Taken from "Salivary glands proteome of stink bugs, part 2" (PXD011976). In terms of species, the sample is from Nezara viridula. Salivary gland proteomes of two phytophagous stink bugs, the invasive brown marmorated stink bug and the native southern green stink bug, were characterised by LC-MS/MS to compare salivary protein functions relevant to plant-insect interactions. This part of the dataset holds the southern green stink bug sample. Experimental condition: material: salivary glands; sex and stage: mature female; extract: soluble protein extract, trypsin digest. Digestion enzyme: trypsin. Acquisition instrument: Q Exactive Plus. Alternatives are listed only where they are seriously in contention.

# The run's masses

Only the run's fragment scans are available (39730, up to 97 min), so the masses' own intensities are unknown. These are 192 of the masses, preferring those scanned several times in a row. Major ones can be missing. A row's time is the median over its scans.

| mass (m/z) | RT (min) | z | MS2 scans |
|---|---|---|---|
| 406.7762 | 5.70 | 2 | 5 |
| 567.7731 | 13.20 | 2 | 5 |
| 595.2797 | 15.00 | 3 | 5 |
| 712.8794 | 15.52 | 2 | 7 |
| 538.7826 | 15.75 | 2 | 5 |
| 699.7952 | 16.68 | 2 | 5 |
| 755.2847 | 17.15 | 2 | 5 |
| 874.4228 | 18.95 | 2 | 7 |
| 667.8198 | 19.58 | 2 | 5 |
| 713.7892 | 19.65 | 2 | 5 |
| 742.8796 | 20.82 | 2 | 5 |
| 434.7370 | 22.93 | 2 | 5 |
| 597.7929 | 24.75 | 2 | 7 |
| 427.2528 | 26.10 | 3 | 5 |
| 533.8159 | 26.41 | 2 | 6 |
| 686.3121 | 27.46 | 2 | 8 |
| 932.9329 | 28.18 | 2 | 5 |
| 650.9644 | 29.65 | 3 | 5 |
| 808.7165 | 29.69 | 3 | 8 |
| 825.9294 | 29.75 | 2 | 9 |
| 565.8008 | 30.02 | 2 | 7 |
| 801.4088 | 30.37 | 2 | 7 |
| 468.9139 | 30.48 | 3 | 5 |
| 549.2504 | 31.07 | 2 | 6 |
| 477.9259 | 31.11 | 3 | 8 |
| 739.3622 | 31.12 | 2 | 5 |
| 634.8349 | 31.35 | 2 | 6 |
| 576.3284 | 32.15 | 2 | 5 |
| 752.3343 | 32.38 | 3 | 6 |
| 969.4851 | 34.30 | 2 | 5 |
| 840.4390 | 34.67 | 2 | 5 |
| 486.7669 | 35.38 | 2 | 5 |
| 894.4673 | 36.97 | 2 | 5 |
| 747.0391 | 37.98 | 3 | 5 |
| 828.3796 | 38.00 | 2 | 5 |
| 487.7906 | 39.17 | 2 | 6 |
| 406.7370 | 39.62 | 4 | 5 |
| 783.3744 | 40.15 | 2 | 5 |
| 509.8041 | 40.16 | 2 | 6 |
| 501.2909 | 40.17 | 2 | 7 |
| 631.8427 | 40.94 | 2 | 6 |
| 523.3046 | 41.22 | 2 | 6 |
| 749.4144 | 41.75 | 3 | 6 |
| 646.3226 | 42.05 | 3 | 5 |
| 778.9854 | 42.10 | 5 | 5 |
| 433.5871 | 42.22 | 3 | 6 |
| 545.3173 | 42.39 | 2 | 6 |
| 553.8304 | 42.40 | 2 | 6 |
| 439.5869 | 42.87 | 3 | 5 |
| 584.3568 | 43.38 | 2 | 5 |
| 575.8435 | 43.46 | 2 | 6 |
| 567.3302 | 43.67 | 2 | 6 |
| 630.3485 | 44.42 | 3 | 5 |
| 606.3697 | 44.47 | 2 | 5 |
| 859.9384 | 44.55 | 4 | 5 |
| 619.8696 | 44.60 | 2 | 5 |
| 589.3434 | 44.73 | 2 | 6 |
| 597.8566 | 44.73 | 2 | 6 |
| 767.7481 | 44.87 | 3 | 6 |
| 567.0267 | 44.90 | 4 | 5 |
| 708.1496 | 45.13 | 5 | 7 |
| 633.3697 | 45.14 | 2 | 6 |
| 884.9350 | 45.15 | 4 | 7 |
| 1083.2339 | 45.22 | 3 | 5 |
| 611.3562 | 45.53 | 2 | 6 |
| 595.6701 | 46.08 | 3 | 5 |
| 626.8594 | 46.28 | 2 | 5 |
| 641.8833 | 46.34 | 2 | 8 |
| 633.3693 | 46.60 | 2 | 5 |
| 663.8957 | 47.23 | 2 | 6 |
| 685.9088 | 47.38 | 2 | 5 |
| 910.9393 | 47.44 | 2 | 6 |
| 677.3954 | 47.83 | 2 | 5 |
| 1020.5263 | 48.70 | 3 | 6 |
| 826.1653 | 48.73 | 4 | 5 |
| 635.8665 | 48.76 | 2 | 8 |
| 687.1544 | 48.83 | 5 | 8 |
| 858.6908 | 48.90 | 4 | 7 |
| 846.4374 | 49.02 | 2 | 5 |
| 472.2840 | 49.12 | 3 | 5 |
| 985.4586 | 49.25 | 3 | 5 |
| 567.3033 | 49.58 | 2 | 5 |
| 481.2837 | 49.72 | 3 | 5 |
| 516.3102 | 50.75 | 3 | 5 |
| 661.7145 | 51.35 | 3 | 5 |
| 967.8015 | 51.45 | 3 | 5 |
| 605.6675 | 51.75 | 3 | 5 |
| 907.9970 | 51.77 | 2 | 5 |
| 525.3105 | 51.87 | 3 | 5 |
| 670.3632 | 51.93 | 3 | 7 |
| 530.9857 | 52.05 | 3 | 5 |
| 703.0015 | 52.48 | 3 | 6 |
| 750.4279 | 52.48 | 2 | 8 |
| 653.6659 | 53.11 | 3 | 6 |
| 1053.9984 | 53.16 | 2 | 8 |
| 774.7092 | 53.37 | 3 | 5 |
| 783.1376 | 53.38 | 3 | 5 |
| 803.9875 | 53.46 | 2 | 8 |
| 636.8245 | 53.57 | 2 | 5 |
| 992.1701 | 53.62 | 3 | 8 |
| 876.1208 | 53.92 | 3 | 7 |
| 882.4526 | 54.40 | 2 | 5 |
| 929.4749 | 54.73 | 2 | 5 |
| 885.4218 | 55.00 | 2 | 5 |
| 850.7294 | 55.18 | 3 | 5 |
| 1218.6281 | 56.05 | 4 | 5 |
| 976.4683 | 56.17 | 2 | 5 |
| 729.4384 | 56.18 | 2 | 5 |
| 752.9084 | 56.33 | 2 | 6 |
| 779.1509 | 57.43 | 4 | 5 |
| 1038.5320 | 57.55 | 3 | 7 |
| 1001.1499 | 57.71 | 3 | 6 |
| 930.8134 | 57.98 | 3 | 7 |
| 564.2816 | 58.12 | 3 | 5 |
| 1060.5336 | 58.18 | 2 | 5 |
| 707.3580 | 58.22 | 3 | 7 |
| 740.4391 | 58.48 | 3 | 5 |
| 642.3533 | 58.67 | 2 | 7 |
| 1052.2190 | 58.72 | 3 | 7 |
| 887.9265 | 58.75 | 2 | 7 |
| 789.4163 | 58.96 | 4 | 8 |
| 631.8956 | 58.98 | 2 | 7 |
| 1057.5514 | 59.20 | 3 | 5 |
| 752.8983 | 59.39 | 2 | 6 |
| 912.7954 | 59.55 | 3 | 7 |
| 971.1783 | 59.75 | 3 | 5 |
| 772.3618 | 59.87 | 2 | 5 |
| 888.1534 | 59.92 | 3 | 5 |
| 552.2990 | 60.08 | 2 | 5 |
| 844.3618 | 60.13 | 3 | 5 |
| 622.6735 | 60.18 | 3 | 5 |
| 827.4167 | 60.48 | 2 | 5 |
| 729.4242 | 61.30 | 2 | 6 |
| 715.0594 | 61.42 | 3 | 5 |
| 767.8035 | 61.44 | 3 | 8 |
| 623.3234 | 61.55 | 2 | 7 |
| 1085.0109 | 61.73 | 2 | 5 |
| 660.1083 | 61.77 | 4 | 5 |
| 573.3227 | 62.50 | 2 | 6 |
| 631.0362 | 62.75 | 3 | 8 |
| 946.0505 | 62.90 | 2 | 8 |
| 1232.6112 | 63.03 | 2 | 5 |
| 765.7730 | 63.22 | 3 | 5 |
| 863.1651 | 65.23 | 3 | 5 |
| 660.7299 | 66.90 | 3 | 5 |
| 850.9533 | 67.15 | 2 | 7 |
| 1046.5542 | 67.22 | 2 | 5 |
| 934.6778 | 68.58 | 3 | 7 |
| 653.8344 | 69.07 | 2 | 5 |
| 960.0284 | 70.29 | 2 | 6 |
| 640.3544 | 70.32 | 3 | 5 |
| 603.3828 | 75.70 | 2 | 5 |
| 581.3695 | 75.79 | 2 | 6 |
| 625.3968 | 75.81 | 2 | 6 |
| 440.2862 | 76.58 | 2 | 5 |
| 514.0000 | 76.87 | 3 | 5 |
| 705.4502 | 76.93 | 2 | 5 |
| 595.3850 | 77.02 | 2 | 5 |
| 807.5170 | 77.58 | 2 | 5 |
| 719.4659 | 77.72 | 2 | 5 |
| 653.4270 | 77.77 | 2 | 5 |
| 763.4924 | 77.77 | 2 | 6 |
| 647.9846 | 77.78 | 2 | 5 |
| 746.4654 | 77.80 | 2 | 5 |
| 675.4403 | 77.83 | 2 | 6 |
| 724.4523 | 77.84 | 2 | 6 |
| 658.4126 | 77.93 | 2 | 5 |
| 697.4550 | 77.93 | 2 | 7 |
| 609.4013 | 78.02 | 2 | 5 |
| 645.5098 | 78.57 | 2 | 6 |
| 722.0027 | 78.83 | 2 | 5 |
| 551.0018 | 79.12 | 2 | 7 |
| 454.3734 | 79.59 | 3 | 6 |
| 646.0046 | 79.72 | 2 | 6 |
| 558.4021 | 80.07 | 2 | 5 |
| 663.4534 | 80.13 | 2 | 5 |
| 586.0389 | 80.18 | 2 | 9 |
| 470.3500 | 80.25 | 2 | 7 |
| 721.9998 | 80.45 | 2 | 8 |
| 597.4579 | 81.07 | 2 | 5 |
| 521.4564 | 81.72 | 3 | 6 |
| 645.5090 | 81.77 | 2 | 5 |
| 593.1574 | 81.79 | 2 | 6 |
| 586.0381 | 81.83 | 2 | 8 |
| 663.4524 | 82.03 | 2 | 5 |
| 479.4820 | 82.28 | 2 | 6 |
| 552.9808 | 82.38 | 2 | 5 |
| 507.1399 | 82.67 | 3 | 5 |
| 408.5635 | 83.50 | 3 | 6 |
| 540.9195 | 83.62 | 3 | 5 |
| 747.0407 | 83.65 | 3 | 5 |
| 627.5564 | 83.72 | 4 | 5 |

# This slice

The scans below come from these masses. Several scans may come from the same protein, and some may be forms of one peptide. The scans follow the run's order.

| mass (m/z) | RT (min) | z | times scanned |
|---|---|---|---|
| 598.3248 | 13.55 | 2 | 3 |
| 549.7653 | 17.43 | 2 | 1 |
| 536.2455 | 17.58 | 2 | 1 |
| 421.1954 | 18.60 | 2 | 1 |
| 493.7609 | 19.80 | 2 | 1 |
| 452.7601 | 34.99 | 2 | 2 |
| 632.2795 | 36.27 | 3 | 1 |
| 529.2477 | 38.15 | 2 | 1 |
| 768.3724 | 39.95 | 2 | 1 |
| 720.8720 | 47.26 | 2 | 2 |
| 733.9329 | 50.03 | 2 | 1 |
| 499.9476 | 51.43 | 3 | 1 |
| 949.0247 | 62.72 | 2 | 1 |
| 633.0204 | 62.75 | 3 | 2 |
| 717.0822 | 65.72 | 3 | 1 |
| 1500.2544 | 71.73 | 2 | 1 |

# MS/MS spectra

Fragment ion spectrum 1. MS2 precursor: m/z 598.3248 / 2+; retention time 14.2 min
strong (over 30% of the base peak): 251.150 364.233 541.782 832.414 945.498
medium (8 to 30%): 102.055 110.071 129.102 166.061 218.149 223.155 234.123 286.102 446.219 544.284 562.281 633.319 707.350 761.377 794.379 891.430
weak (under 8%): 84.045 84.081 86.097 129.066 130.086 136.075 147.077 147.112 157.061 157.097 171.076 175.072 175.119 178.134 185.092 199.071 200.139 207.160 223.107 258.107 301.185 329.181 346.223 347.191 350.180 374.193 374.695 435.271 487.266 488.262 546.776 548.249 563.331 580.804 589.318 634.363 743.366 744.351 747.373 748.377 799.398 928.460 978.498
Interpretation: LHLAQASQEAK
Estimated confidence: 0.99
Other possibilities: none found
From: W2 domain-containing protein (NEZAVI_LOCUS350, A0A9P0GZ46)
Marked peaks: 147.112 (y1 +K); 218.149 (y2 +A); 347.191 (y3 +E); 562.281 (y5 +SQ); 633.319 (y6 +A); 761.377 (y7 +Q); 832.414 (y8 +A); 945.498 (y9 +L); 541.782 (y10²⁺ +H); 251.150 (b2 +LH); 364.233 (b3 +L); 435.271 (b4 +A); 563.331 (b5 +Q); 634.363 (b6 +A); 978.498 (b9 +SQE); 129.102 (y1-H2O); 130.086 (y1-NH3); 200.139 (y2-H2O); 329.181 (y3-H2O); 743.366 (y7-H2O); 744.351 (y7-NH3); 346.223 (b3-H2O); 223.155 (a2); 589.318 (prec-H2O²⁺); 258.107 (int. QE); 84.045 (E-H2O immonium); 84.081 (K-NH3 immonium); 86.097 (L/I immonium); 102.055 (E immonium); 110.071 (H immonium)

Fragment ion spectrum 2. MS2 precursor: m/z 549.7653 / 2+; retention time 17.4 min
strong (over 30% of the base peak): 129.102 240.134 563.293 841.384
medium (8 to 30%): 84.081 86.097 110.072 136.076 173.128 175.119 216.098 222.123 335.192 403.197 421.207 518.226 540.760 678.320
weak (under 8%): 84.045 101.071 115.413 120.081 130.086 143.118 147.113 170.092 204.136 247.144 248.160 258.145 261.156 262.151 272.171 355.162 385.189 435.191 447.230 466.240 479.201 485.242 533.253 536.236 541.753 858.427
Interpretation: EKYDPSGFR
Estimated confidence: 0.99
Other possibilities: none found
From: W2 domain-containing protein (NEZAVI_LOCUS350, A0A9P0GZ46)
Marked peaks: 175.119 (y1 +R); 466.240 (y4 +SGF); 563.293 (y5 +P); 678.320 (y6 +D); 841.384 (y7 +Y); 485.242 (y8²⁺ +K); 258.145 (b2 +EK); 421.207 (b3 +Y); 536.236 (b4 +D); 240.134 (b2-H2O); 403.197 (b3-H2O); 518.226 (b4-H2O); 540.760 (prec-H2O²⁺); 84.045 (E-H2O immonium); 84.081 (K-NH3 immonium); 120.081 (F immonium); 136.076 (Y immonium)

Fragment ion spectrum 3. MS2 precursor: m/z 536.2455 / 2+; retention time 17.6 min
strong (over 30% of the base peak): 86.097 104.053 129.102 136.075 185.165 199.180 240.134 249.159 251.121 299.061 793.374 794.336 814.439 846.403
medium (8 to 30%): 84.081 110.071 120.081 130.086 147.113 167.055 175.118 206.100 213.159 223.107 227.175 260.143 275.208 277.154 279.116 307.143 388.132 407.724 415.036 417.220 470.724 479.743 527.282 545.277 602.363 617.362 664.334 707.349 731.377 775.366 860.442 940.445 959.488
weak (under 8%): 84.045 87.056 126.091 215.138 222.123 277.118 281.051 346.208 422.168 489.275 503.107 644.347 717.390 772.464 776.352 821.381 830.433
Interpretation: MFEEEMKK
Estimated confidence: 0.99
Other possibilities: none found
From: W2 domain-containing protein (NEZAVI_LOCUS350, A0A9P0GZ46)
Marked peaks: 147.113 (y1 +K); 275.208 (y2 +K); 664.334 (y5 +EEM); 793.374 (y6 +E); 940.445 (y7 +F); 470.724 (y7²⁺); 279.116 (b2 +MF); 129.102 (y1-H2O); 130.086 (y1-NH3); 775.366 (y6-H2O); 776.352 (y6-NH3); 251.121 (a2); 388.132 (int. EEE); 84.045 (E-H2O immonium); 84.081 (K-NH3 immonium); 104.053 (M immonium); 120.081 (F immonium)

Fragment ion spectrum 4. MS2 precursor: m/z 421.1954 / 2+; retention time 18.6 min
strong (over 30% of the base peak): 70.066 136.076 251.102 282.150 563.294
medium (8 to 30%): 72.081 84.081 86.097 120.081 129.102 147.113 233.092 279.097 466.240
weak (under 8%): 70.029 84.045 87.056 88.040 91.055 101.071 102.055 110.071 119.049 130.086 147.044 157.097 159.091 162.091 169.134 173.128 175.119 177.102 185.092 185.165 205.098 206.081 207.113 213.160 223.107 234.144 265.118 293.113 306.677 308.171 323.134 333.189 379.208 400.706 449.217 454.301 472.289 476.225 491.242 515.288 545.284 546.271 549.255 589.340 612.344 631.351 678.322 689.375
Against scan 2, the neutral mass is about 257.14 Da lighter. Shared peaks include scan 2's y1, y4, y5 and y6. Shifted by that mass: that scan's b4 to 279.097 (b2 here).
Interpretation: YDPSGFR
Estimated confidence: 0.98
Other possibilities: none found
From: W2 domain-containing protein (NEZAVI_LOCUS350, A0A9P0GZ46)
Marked peaks: 175.119 (y1 +R); 379.208 (y3 +GF); 466.240 (y4 +S); 563.294 (y5 +P); 282.150 (y5²⁺); 678.322 (y6 +D); 279.097 (b2 +YD); 449.217 (y4-NH3); 545.284 (y5-H2O); 546.271 (y5-NH3); 251.102 (a2); 157.097 (int. PS-CO); 177.102 (int. GF-CO); 185.092 (int. PS); 205.098 (int. GF); 70.066 (P immonium); 88.040 (D immonium); 120.081 (F immonium); 136.076 (Y immonium)

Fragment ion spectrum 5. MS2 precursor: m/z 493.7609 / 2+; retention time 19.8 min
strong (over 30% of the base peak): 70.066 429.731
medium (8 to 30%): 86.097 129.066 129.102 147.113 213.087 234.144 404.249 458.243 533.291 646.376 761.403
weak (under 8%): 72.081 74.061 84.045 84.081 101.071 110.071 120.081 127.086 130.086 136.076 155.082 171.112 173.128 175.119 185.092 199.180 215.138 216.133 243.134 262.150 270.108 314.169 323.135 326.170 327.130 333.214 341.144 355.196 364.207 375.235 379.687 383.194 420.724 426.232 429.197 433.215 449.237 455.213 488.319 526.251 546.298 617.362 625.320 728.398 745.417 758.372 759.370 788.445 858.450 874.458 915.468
Interpretation: AGPDLEAVSK
Estimated confidence: 0.99
Other possibilities: none found
From: W2 domain-containing protein (NEZAVI_LOCUS350, A0A9P0GZ46)
Marked peaks: 147.113 (y1 +K); 234.144 (y2 +S); 333.214 (y3 +V); 404.249 (y4 +A); 533.291 (y5 +E); 646.376 (y6 +L); 761.403 (y7 +D); 858.450 (y8 +P); 429.731 (y8²⁺); 915.468 (y9 +G); 458.243 (y9²⁺); 129.066 (b2 +AG); 341.144 (b4 +PD); 129.102 (y1-H2O); 130.086 (y1-NH3); 216.133 (y2-H2O); 420.724 (y8-H2O²⁺); 449.237 (y9-H2O²⁺); 323.135 (b4-H2O); 101.071 (a2); 127.086 (int. GP-CO); 155.082 (int. GP); 171.112 (int. AV); 185.092 (int. PD-CO); 213.087 (int. PD); 215.138 (int. LE-CO); 243.134 (int. LE); 270.108 (int. GPD); 314.169 (int. LEA); 326.170 (int. PDL); 383.194 (int. GPDL); 429.197 (int. DLEA); 455.213 (int. PDLE); 526.251 (int. PDLEA); 625.320 (int. PDLEAV); 70.066 (P immonium); 72.081 (V immonium); 84.045 (E-H2O immonium); 84.081 (K-NH3 immonium); 86.097 (L/I immonium)

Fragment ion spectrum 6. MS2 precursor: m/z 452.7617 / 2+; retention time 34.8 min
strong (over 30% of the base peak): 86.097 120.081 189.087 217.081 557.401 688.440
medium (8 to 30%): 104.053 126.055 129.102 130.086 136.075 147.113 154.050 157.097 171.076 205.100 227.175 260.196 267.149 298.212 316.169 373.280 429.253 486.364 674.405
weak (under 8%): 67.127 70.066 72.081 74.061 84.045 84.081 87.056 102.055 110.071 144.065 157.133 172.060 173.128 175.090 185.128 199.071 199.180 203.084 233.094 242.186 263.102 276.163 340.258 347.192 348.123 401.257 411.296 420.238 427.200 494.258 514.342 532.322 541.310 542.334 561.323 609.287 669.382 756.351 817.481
Interpretation: SEMALLLK
Estimated confidence: 0.99
Other possibilities: none found
From: W2 domain-containing protein (NEZAVI_LOCUS350, A0A9P0GZ46)
Marked peaks: 147.113 (y1 +K); 260.196 (y2 +L); 373.280 (y3 +L); 486.364 (y4 +L); 557.401 (y5 +A); 688.440 (y6 +M); 817.481 (y7 +E); 217.081 (b2 +SE); 348.123 (b3 +M); 129.102 (y1-H2O); 130.086 (y1-NH3); 242.186 (y2-H2O); 199.071 (b2-H2O); 189.087 (a2); 157.133 (int. AL-CO); 175.090 (int. MA-CO); 185.128 (int. AL); 199.180 (int. LL-CO); 203.084 (int. MA); 227.175 (int. LL); 298.212 (int. ALL); 316.169 (int. MAL); 340.258 (int. LLL); 411.296 (int. ALLL); 429.253 (int. MALL); 84.045 (E-H2O immonium); 84.081 (K-NH3 immonium); 86.097 (L/I immonium); 102.055 (E immonium); 104.053 (M immonium)

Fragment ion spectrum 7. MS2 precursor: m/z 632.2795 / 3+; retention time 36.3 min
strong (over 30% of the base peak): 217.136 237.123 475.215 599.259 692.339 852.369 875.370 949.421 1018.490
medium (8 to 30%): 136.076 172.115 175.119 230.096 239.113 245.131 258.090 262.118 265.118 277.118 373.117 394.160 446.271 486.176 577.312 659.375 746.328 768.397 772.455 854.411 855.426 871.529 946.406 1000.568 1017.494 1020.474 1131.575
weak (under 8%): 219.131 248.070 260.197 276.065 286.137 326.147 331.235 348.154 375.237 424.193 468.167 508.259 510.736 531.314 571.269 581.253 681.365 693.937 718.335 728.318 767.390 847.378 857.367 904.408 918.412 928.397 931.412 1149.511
Interpretation: THSC(cam)IFEAPC(cam)DMASLR
Estimated confidence: 0.99
Other possibilities: none found
From: W2 domain-containing protein (NEZAVI_LOCUS350, A0A9P0GZ46)
Marked peaks: 175.119 (y1 +R); 375.237 (y3 +SL); 446.271 (y4 +A); 577.312 (y5 +M); 692.339 (y6 +D); 852.369 (y7 +C(cam)); 949.421 (y8 +P); 475.215 (y8²⁺); 510.736 (y9²⁺ +A); 1149.511 (y10 +E); 239.113 (b2 +TH); 326.147 (b3 +S); 486.176 (b4 +C(cam)); 599.259 (b5 +I); 746.328 (b6 +F); 875.370 (b7 +E); 946.406 (b8 +A); 931.412 (y8-H2O); 468.167 (b4-H2O); 581.253 (b5-H2O); 728.318 (b6-H2O); 857.367 (b7-H2O); 928.397 (b8-H2O); 571.269 (a5); 718.335 (a6); 847.378 (a7); 918.412 (a8); 230.096 (int. PC(cam)-CO); 248.070 (int. SC(cam)); 258.090 (int. PC(cam)); 276.065 (int. C(cam)D); 277.118 (int. FE); 348.154 (int. FEA); 373.117 (int. PC(cam)D)

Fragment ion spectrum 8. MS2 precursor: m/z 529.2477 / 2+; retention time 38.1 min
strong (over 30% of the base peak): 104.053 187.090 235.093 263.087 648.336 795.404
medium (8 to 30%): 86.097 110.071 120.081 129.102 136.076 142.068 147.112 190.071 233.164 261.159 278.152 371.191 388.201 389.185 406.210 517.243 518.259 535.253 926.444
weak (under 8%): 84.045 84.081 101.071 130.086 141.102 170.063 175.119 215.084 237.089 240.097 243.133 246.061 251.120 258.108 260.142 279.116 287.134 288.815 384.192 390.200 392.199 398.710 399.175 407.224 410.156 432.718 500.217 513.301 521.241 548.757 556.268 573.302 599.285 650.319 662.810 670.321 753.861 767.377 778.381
Interpretation: MMFLEQMK
Estimated confidence: 0.99
Other possibilities: none found
From: W2 domain-containing protein (NEZAVI_LOCUS350, A0A9P0GZ46)
Marked peaks: 147.112 (y1 +K); 278.152 (y2 +M); 406.210 (y3 +Q); 535.253 (y4 +E); 648.336 (y5 +L); 795.404 (y6 +F); 926.444 (y7 +M); 263.087 (b2 +MM); 410.156 (b3 +F); 129.102 (y1-H2O); 130.086 (y1-NH3); 260.142 (y2-H2O); 388.201 (y3-H2O); 389.185 (y3-NH3); 517.243 (y4-H2O); 778.381 (y6-NH3); 235.093 (a2); 233.164 (int. FL-CO); 240.097 (int. EQ-H2O); 243.133 (int. LE); 251.120 (int. MF-CO); 258.108 (int. EQ); 261.159 (int. FL); 279.116 (int. MF); 371.191 (int. LEQ); 390.200 (int. FLE); 392.199 (int. MFL); 518.259 (int. FLEQ); 521.241 (int. MFLE); 84.045 (E-H2O immonium); 84.081 (K-NH3 immonium); 86.097 (L/I immonium); 101.071 (Q immonium); 104.053 (M immonium); 120.081 (F immonium)

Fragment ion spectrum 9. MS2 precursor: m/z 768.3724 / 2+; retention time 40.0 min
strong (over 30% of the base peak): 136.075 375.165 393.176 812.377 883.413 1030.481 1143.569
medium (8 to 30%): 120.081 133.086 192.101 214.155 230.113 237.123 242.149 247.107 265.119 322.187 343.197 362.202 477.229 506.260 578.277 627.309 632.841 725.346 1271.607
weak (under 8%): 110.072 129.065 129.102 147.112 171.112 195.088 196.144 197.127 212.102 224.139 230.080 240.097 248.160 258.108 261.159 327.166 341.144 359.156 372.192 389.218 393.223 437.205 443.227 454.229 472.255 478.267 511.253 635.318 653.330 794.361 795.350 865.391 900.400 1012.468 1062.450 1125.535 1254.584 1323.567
Interpretation: YTQLFASFTDNTK
Estimated confidence: 0.99
Other possibilities: none found
From: W2 domain-containing protein (NEZAVI_LOCUS350, A0A9P0GZ46)
Marked peaks: 147.112 (y1 +K); 248.160 (y2 +T); 362.202 (y3 +N); 477.229 (y4 +D); 578.277 (y5 +T); 725.346 (y6 +F); 812.377 (y7 +S); 883.413 (y8 +A); 1030.481 (y9 +F); 1143.569 (y10 +L); 265.119 (b2 +YT); 393.176 (b3 +Q); 506.260 (b4 +L); 653.330 (b5 +F); 129.102 (y1-H2O); 795.350 (y7-NH3); 1012.468 (y9-H2O); 627.309 (y11-H2O²⁺); 247.107 (b2-H2O); 375.165 (b3-H2O); 635.318 (b5-H2O); 237.123 (a2); 478.267 (a4); 212.102 (int. TQ-H2O); 214.155 (int. QL-CO); 230.113 (int. TQ); 242.149 (int. QL); 261.159 (int. LF); 343.197 (int. TQL); 389.218 (int. QLF); 120.081 (F immonium); 136.075 (Y immonium)

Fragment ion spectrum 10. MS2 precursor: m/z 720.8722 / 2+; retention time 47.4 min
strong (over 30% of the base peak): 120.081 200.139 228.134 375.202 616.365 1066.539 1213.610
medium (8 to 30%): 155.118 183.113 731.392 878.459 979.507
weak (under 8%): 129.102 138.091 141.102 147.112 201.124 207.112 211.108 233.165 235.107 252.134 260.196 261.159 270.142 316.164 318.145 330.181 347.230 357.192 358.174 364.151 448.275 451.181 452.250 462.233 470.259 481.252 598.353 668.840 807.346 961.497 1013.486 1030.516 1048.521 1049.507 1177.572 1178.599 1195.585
Interpretation: NLFSTFDPATSLK
Estimated confidence: 0.99
Other possibilities: none found
From: ATP synthase subunit a (ATP6, B7S640)
Marked peaks: 147.112 (y1 +K); 260.196 (y2 +L); 347.230 (y3 +S); 448.275 (y4 +T); 616.365 (y6 +PA); 731.392 (y7 +D); 878.459 (y8 +F); 979.507 (y9 +T); 1066.539 (y10 +S); 1213.610 (y11 +F); 228.134 (b2 +NL); 375.202 (b3 +F); 462.233 (b4 +S); 129.102 (y1-H2O); 598.353 (y6-H2O); 961.497 (y9-H2O); 481.252 (y9-H2O²⁺); 1048.521 (y10-H2O); 1049.507 (y10-NH3); 211.108 (b2-NH3); 357.192 (b3-H2O); 358.174 (b3-NH3); 200.139 (a2); 183.113 (int. SL-H2O); 201.124 (int. SL); 207.112 (int. FS-CO); 233.165 (int. LF-CO); 235.107 (int. FS); 252.134 (int. PAT-H2O); 261.159 (int. LF); 270.142 (int. PAT); 364.151 (int. TFD); 451.181 (int. STFD); 470.259 (int. PATSL); 120.081 (F immonium)

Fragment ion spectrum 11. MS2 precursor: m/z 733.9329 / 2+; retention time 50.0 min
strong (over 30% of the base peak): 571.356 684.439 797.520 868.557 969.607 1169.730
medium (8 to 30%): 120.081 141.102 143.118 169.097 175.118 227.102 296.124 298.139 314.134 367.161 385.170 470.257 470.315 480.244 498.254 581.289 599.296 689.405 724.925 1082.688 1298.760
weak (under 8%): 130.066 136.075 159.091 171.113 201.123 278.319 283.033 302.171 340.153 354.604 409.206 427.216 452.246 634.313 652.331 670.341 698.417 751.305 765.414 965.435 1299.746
Interpretation: APESLTALLTPVVR
Estimated confidence: 0.99
Other possibilities: none found
From: Tetratricopeptide repeat protein 27 (NEZAVI_LOCUS1603, A0A9P0H0K3)
Marked peaks: 175.118 (y1 +R); 571.356 (y5); 684.439 (y6 +L); 797.520 (y7 +L); 868.557 (y8 +A); 969.607 (y9 +T); 1082.688 (y10 +L); 1169.730 (y11 +S); 1298.760 (y12 +E); 698.417 (y13²⁺ +P); 169.097 (b2 +AP); 298.139 (b3 +E); 385.170 (b4 +S); 498.254 (b5 +L); 599.296 (b6 +T); 670.341 (b7 +A); 689.405 (y13-H2O²⁺); 367.161 (b4-H2O); 480.244 (b5-H2O); 581.289 (b6-H2O); 652.331 (b7-H2O); 765.414 (b8-H2O); 141.102 (a2); 470.257 (a5); 724.925 (prec-H2O²⁺); 201.123 (int. SL); 227.102 (int. PE); 296.124 (int. PES-H2O); 302.171 (int. SLT); 314.134 (int. PES); 427.216 (int. PESL)

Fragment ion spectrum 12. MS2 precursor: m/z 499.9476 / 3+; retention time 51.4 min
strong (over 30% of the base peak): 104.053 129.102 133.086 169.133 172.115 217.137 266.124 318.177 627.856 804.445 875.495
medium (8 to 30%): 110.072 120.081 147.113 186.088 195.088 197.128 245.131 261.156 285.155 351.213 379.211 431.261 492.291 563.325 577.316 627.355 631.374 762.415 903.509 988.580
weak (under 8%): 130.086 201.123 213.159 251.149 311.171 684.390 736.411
Interpretation: MIAGHLLMSLLGNK
Estimated confidence: 0.99
Other possibilities: none found
From: ATP synthase subunit a (ATP6, B7S640)
Marked peaks: 147.113 (y1 +K); 261.156 (y2 +N); 318.177 (y3 +G); 431.261 (y4 +L); 631.374 (y6 +SL); 762.415 (y7 +M); 875.495 (y8 +L); 988.580 (y9 +L); 563.325 (y10²⁺ +H); 627.355 (y12²⁺ +AG); 245.131 (b2 +MI); 736.411 (b7); 129.102 (y1-H2O); 130.086 (y1-NH3); 217.137 (a2); 195.088 (int. GH); 201.123 (int. SL); 251.149 (int. HL); 266.124 (int. AGH); 285.155 (int. LGN); 379.211 (int. IAGH); 104.053 (M immonium); 110.072 (H immonium); 627.856 (y12²⁺ isotope)

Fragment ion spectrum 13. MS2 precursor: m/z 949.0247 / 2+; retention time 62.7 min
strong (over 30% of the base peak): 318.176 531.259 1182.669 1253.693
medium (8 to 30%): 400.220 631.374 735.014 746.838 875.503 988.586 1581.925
Against scan 12, the neutral mass is about 399.21 Da heavier. The peaks in common include scan 12's y3, y6, y8 and y9.
Interpretation: LTANMIAGHLLMSLLGNK
Estimated confidence: 0.90
Other possibilities: none found
From: ATP synthase subunit a (ATP6, B7S640)
Marked peaks: 318.176 (y3 +GNK); 631.374 (y6 +SLL); 875.503 (y8 +LM); 988.586 (y9 +L); 1182.669 (y11 +GH); 1253.693 (y12 +A); 400.220 (b4); 531.259 (b5 +M)

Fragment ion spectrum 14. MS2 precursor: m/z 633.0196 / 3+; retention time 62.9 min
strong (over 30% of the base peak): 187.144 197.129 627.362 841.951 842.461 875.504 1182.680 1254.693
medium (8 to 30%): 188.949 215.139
Interpretation: LTANMIAGHLLMSLLGNK
Estimated confidence: 0.60
Other possibilities: none found
From: ATP synthase subunit a (ATP6, B7S640), if the peptide is right
Marked peaks: 875.504 (y8); 1182.680 (y11 +GHL); 627.362 (y12²⁺ +A); 841.951 (y16²⁺); 215.139 (b2 +LT); 197.129 (b2-H2O); 187.144 (a2)

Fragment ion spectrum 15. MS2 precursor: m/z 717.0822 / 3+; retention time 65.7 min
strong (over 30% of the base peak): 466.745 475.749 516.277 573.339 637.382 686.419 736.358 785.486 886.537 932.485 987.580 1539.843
Interpretation: HIDEQILTVLTTVIVNNVK
Estimated confidence: 0.90
Other possibilities: none found
From: Tetratricopeptide repeat protein 27 (NEZAVI_LOCUS1603, A0A9P0H0K3)
Marked peaks: 573.339 (y5); 686.419 (y6 +I); 785.486 (y7 +V); 886.537 (y8 +T); 987.580 (y9 +T); 736.358 (b6); 475.749 (b8²⁺ +LT); 932.485 (b8-H2O); 466.745 (b8-H2O²⁺); 516.277 (b9-H2O²⁺)

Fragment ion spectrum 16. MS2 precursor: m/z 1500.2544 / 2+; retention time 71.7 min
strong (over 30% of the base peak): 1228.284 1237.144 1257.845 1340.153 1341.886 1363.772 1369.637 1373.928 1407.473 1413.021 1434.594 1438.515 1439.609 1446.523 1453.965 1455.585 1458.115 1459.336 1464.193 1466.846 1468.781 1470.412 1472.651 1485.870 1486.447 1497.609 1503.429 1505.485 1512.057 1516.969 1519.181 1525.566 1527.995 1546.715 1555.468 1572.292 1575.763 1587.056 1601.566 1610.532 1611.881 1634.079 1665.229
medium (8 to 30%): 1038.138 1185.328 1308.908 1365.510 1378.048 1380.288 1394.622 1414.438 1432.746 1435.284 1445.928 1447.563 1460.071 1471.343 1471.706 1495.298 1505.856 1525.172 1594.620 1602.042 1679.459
Interpretation: unknown

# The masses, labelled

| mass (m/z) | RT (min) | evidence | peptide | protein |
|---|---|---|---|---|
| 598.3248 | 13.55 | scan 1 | LHLAQASQEAK | W2 domain-containing protein (A0A9P0GZ46) |
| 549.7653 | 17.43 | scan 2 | EKYDPSGFR | W2 domain-containing protein (A0A9P0GZ46) |
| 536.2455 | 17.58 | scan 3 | MFEEEMKK | W2 domain-containing protein (A0A9P0GZ46) |
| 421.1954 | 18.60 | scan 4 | YDPSGFR | W2 domain-containing protein (A0A9P0GZ46) |
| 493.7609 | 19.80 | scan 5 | AGPDLEAVSK | W2 domain-containing protein (A0A9P0GZ46) |
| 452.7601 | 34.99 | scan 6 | SEMALLLK | W2 domain-containing protein (A0A9P0GZ46) |
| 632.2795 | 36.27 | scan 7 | THSC(cam)IFEAPC(cam)DMASLR | W2 domain-containing protein (A0A9P0GZ46) |
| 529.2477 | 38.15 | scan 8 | MMFLEQMK | W2 domain-containing protein (A0A9P0GZ46) |
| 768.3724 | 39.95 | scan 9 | YTQLFASFTDNTK | W2 domain-containing protein (A0A9P0GZ46) |
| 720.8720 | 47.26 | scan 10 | NLFSTFDPATSLK | ATP6 |
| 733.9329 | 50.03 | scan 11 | APESLTALLTPVVR | Tetratricopeptide repeat protein 27 (A0A9P0H0K3) |
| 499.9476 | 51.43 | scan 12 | MIAGHLLMSLLGNK | ATP6 |
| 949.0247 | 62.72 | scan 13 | LTANMIAGHLLMSLLGNK | ATP6 |
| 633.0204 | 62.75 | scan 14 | LTANMIAGHLLMSLLGNK (uncertain) | ATP6, if the peptide is right |
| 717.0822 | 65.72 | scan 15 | HIDEQILTVLTTVIVNNVK | Tetratricopeptide repeat protein 27 (A0A9P0H0K3) |
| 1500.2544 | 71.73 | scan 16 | not assigned | - |

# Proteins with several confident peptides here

- Scans 1, 2, 3, 4, 5, 6, 7, 8 and 9: 9 peptides of W2 domain-containing protein (NEZAVI_LOCUS350, A0A9P0GZ46). These scans cover residues 24-32, 42-51, 95-110, 129-136, 246-256, 326-346 and 393-400 of its 420 residues.
- Scans 10, 12 and 13: 3 peptides of ATP synthase subunit a (ATP6, B7S640). These scans cover residues 4-16 and 160-177 of its 224 residues. Scan 14 may belong here too.
- Scans 11 and 15: 2 peptides of Tetratricopeptide repeat protein 27 (NEZAVI_LOCUS1603, A0A9P0H0K3). These scans cover residues 113-126 and 658-676 of its 838 residues.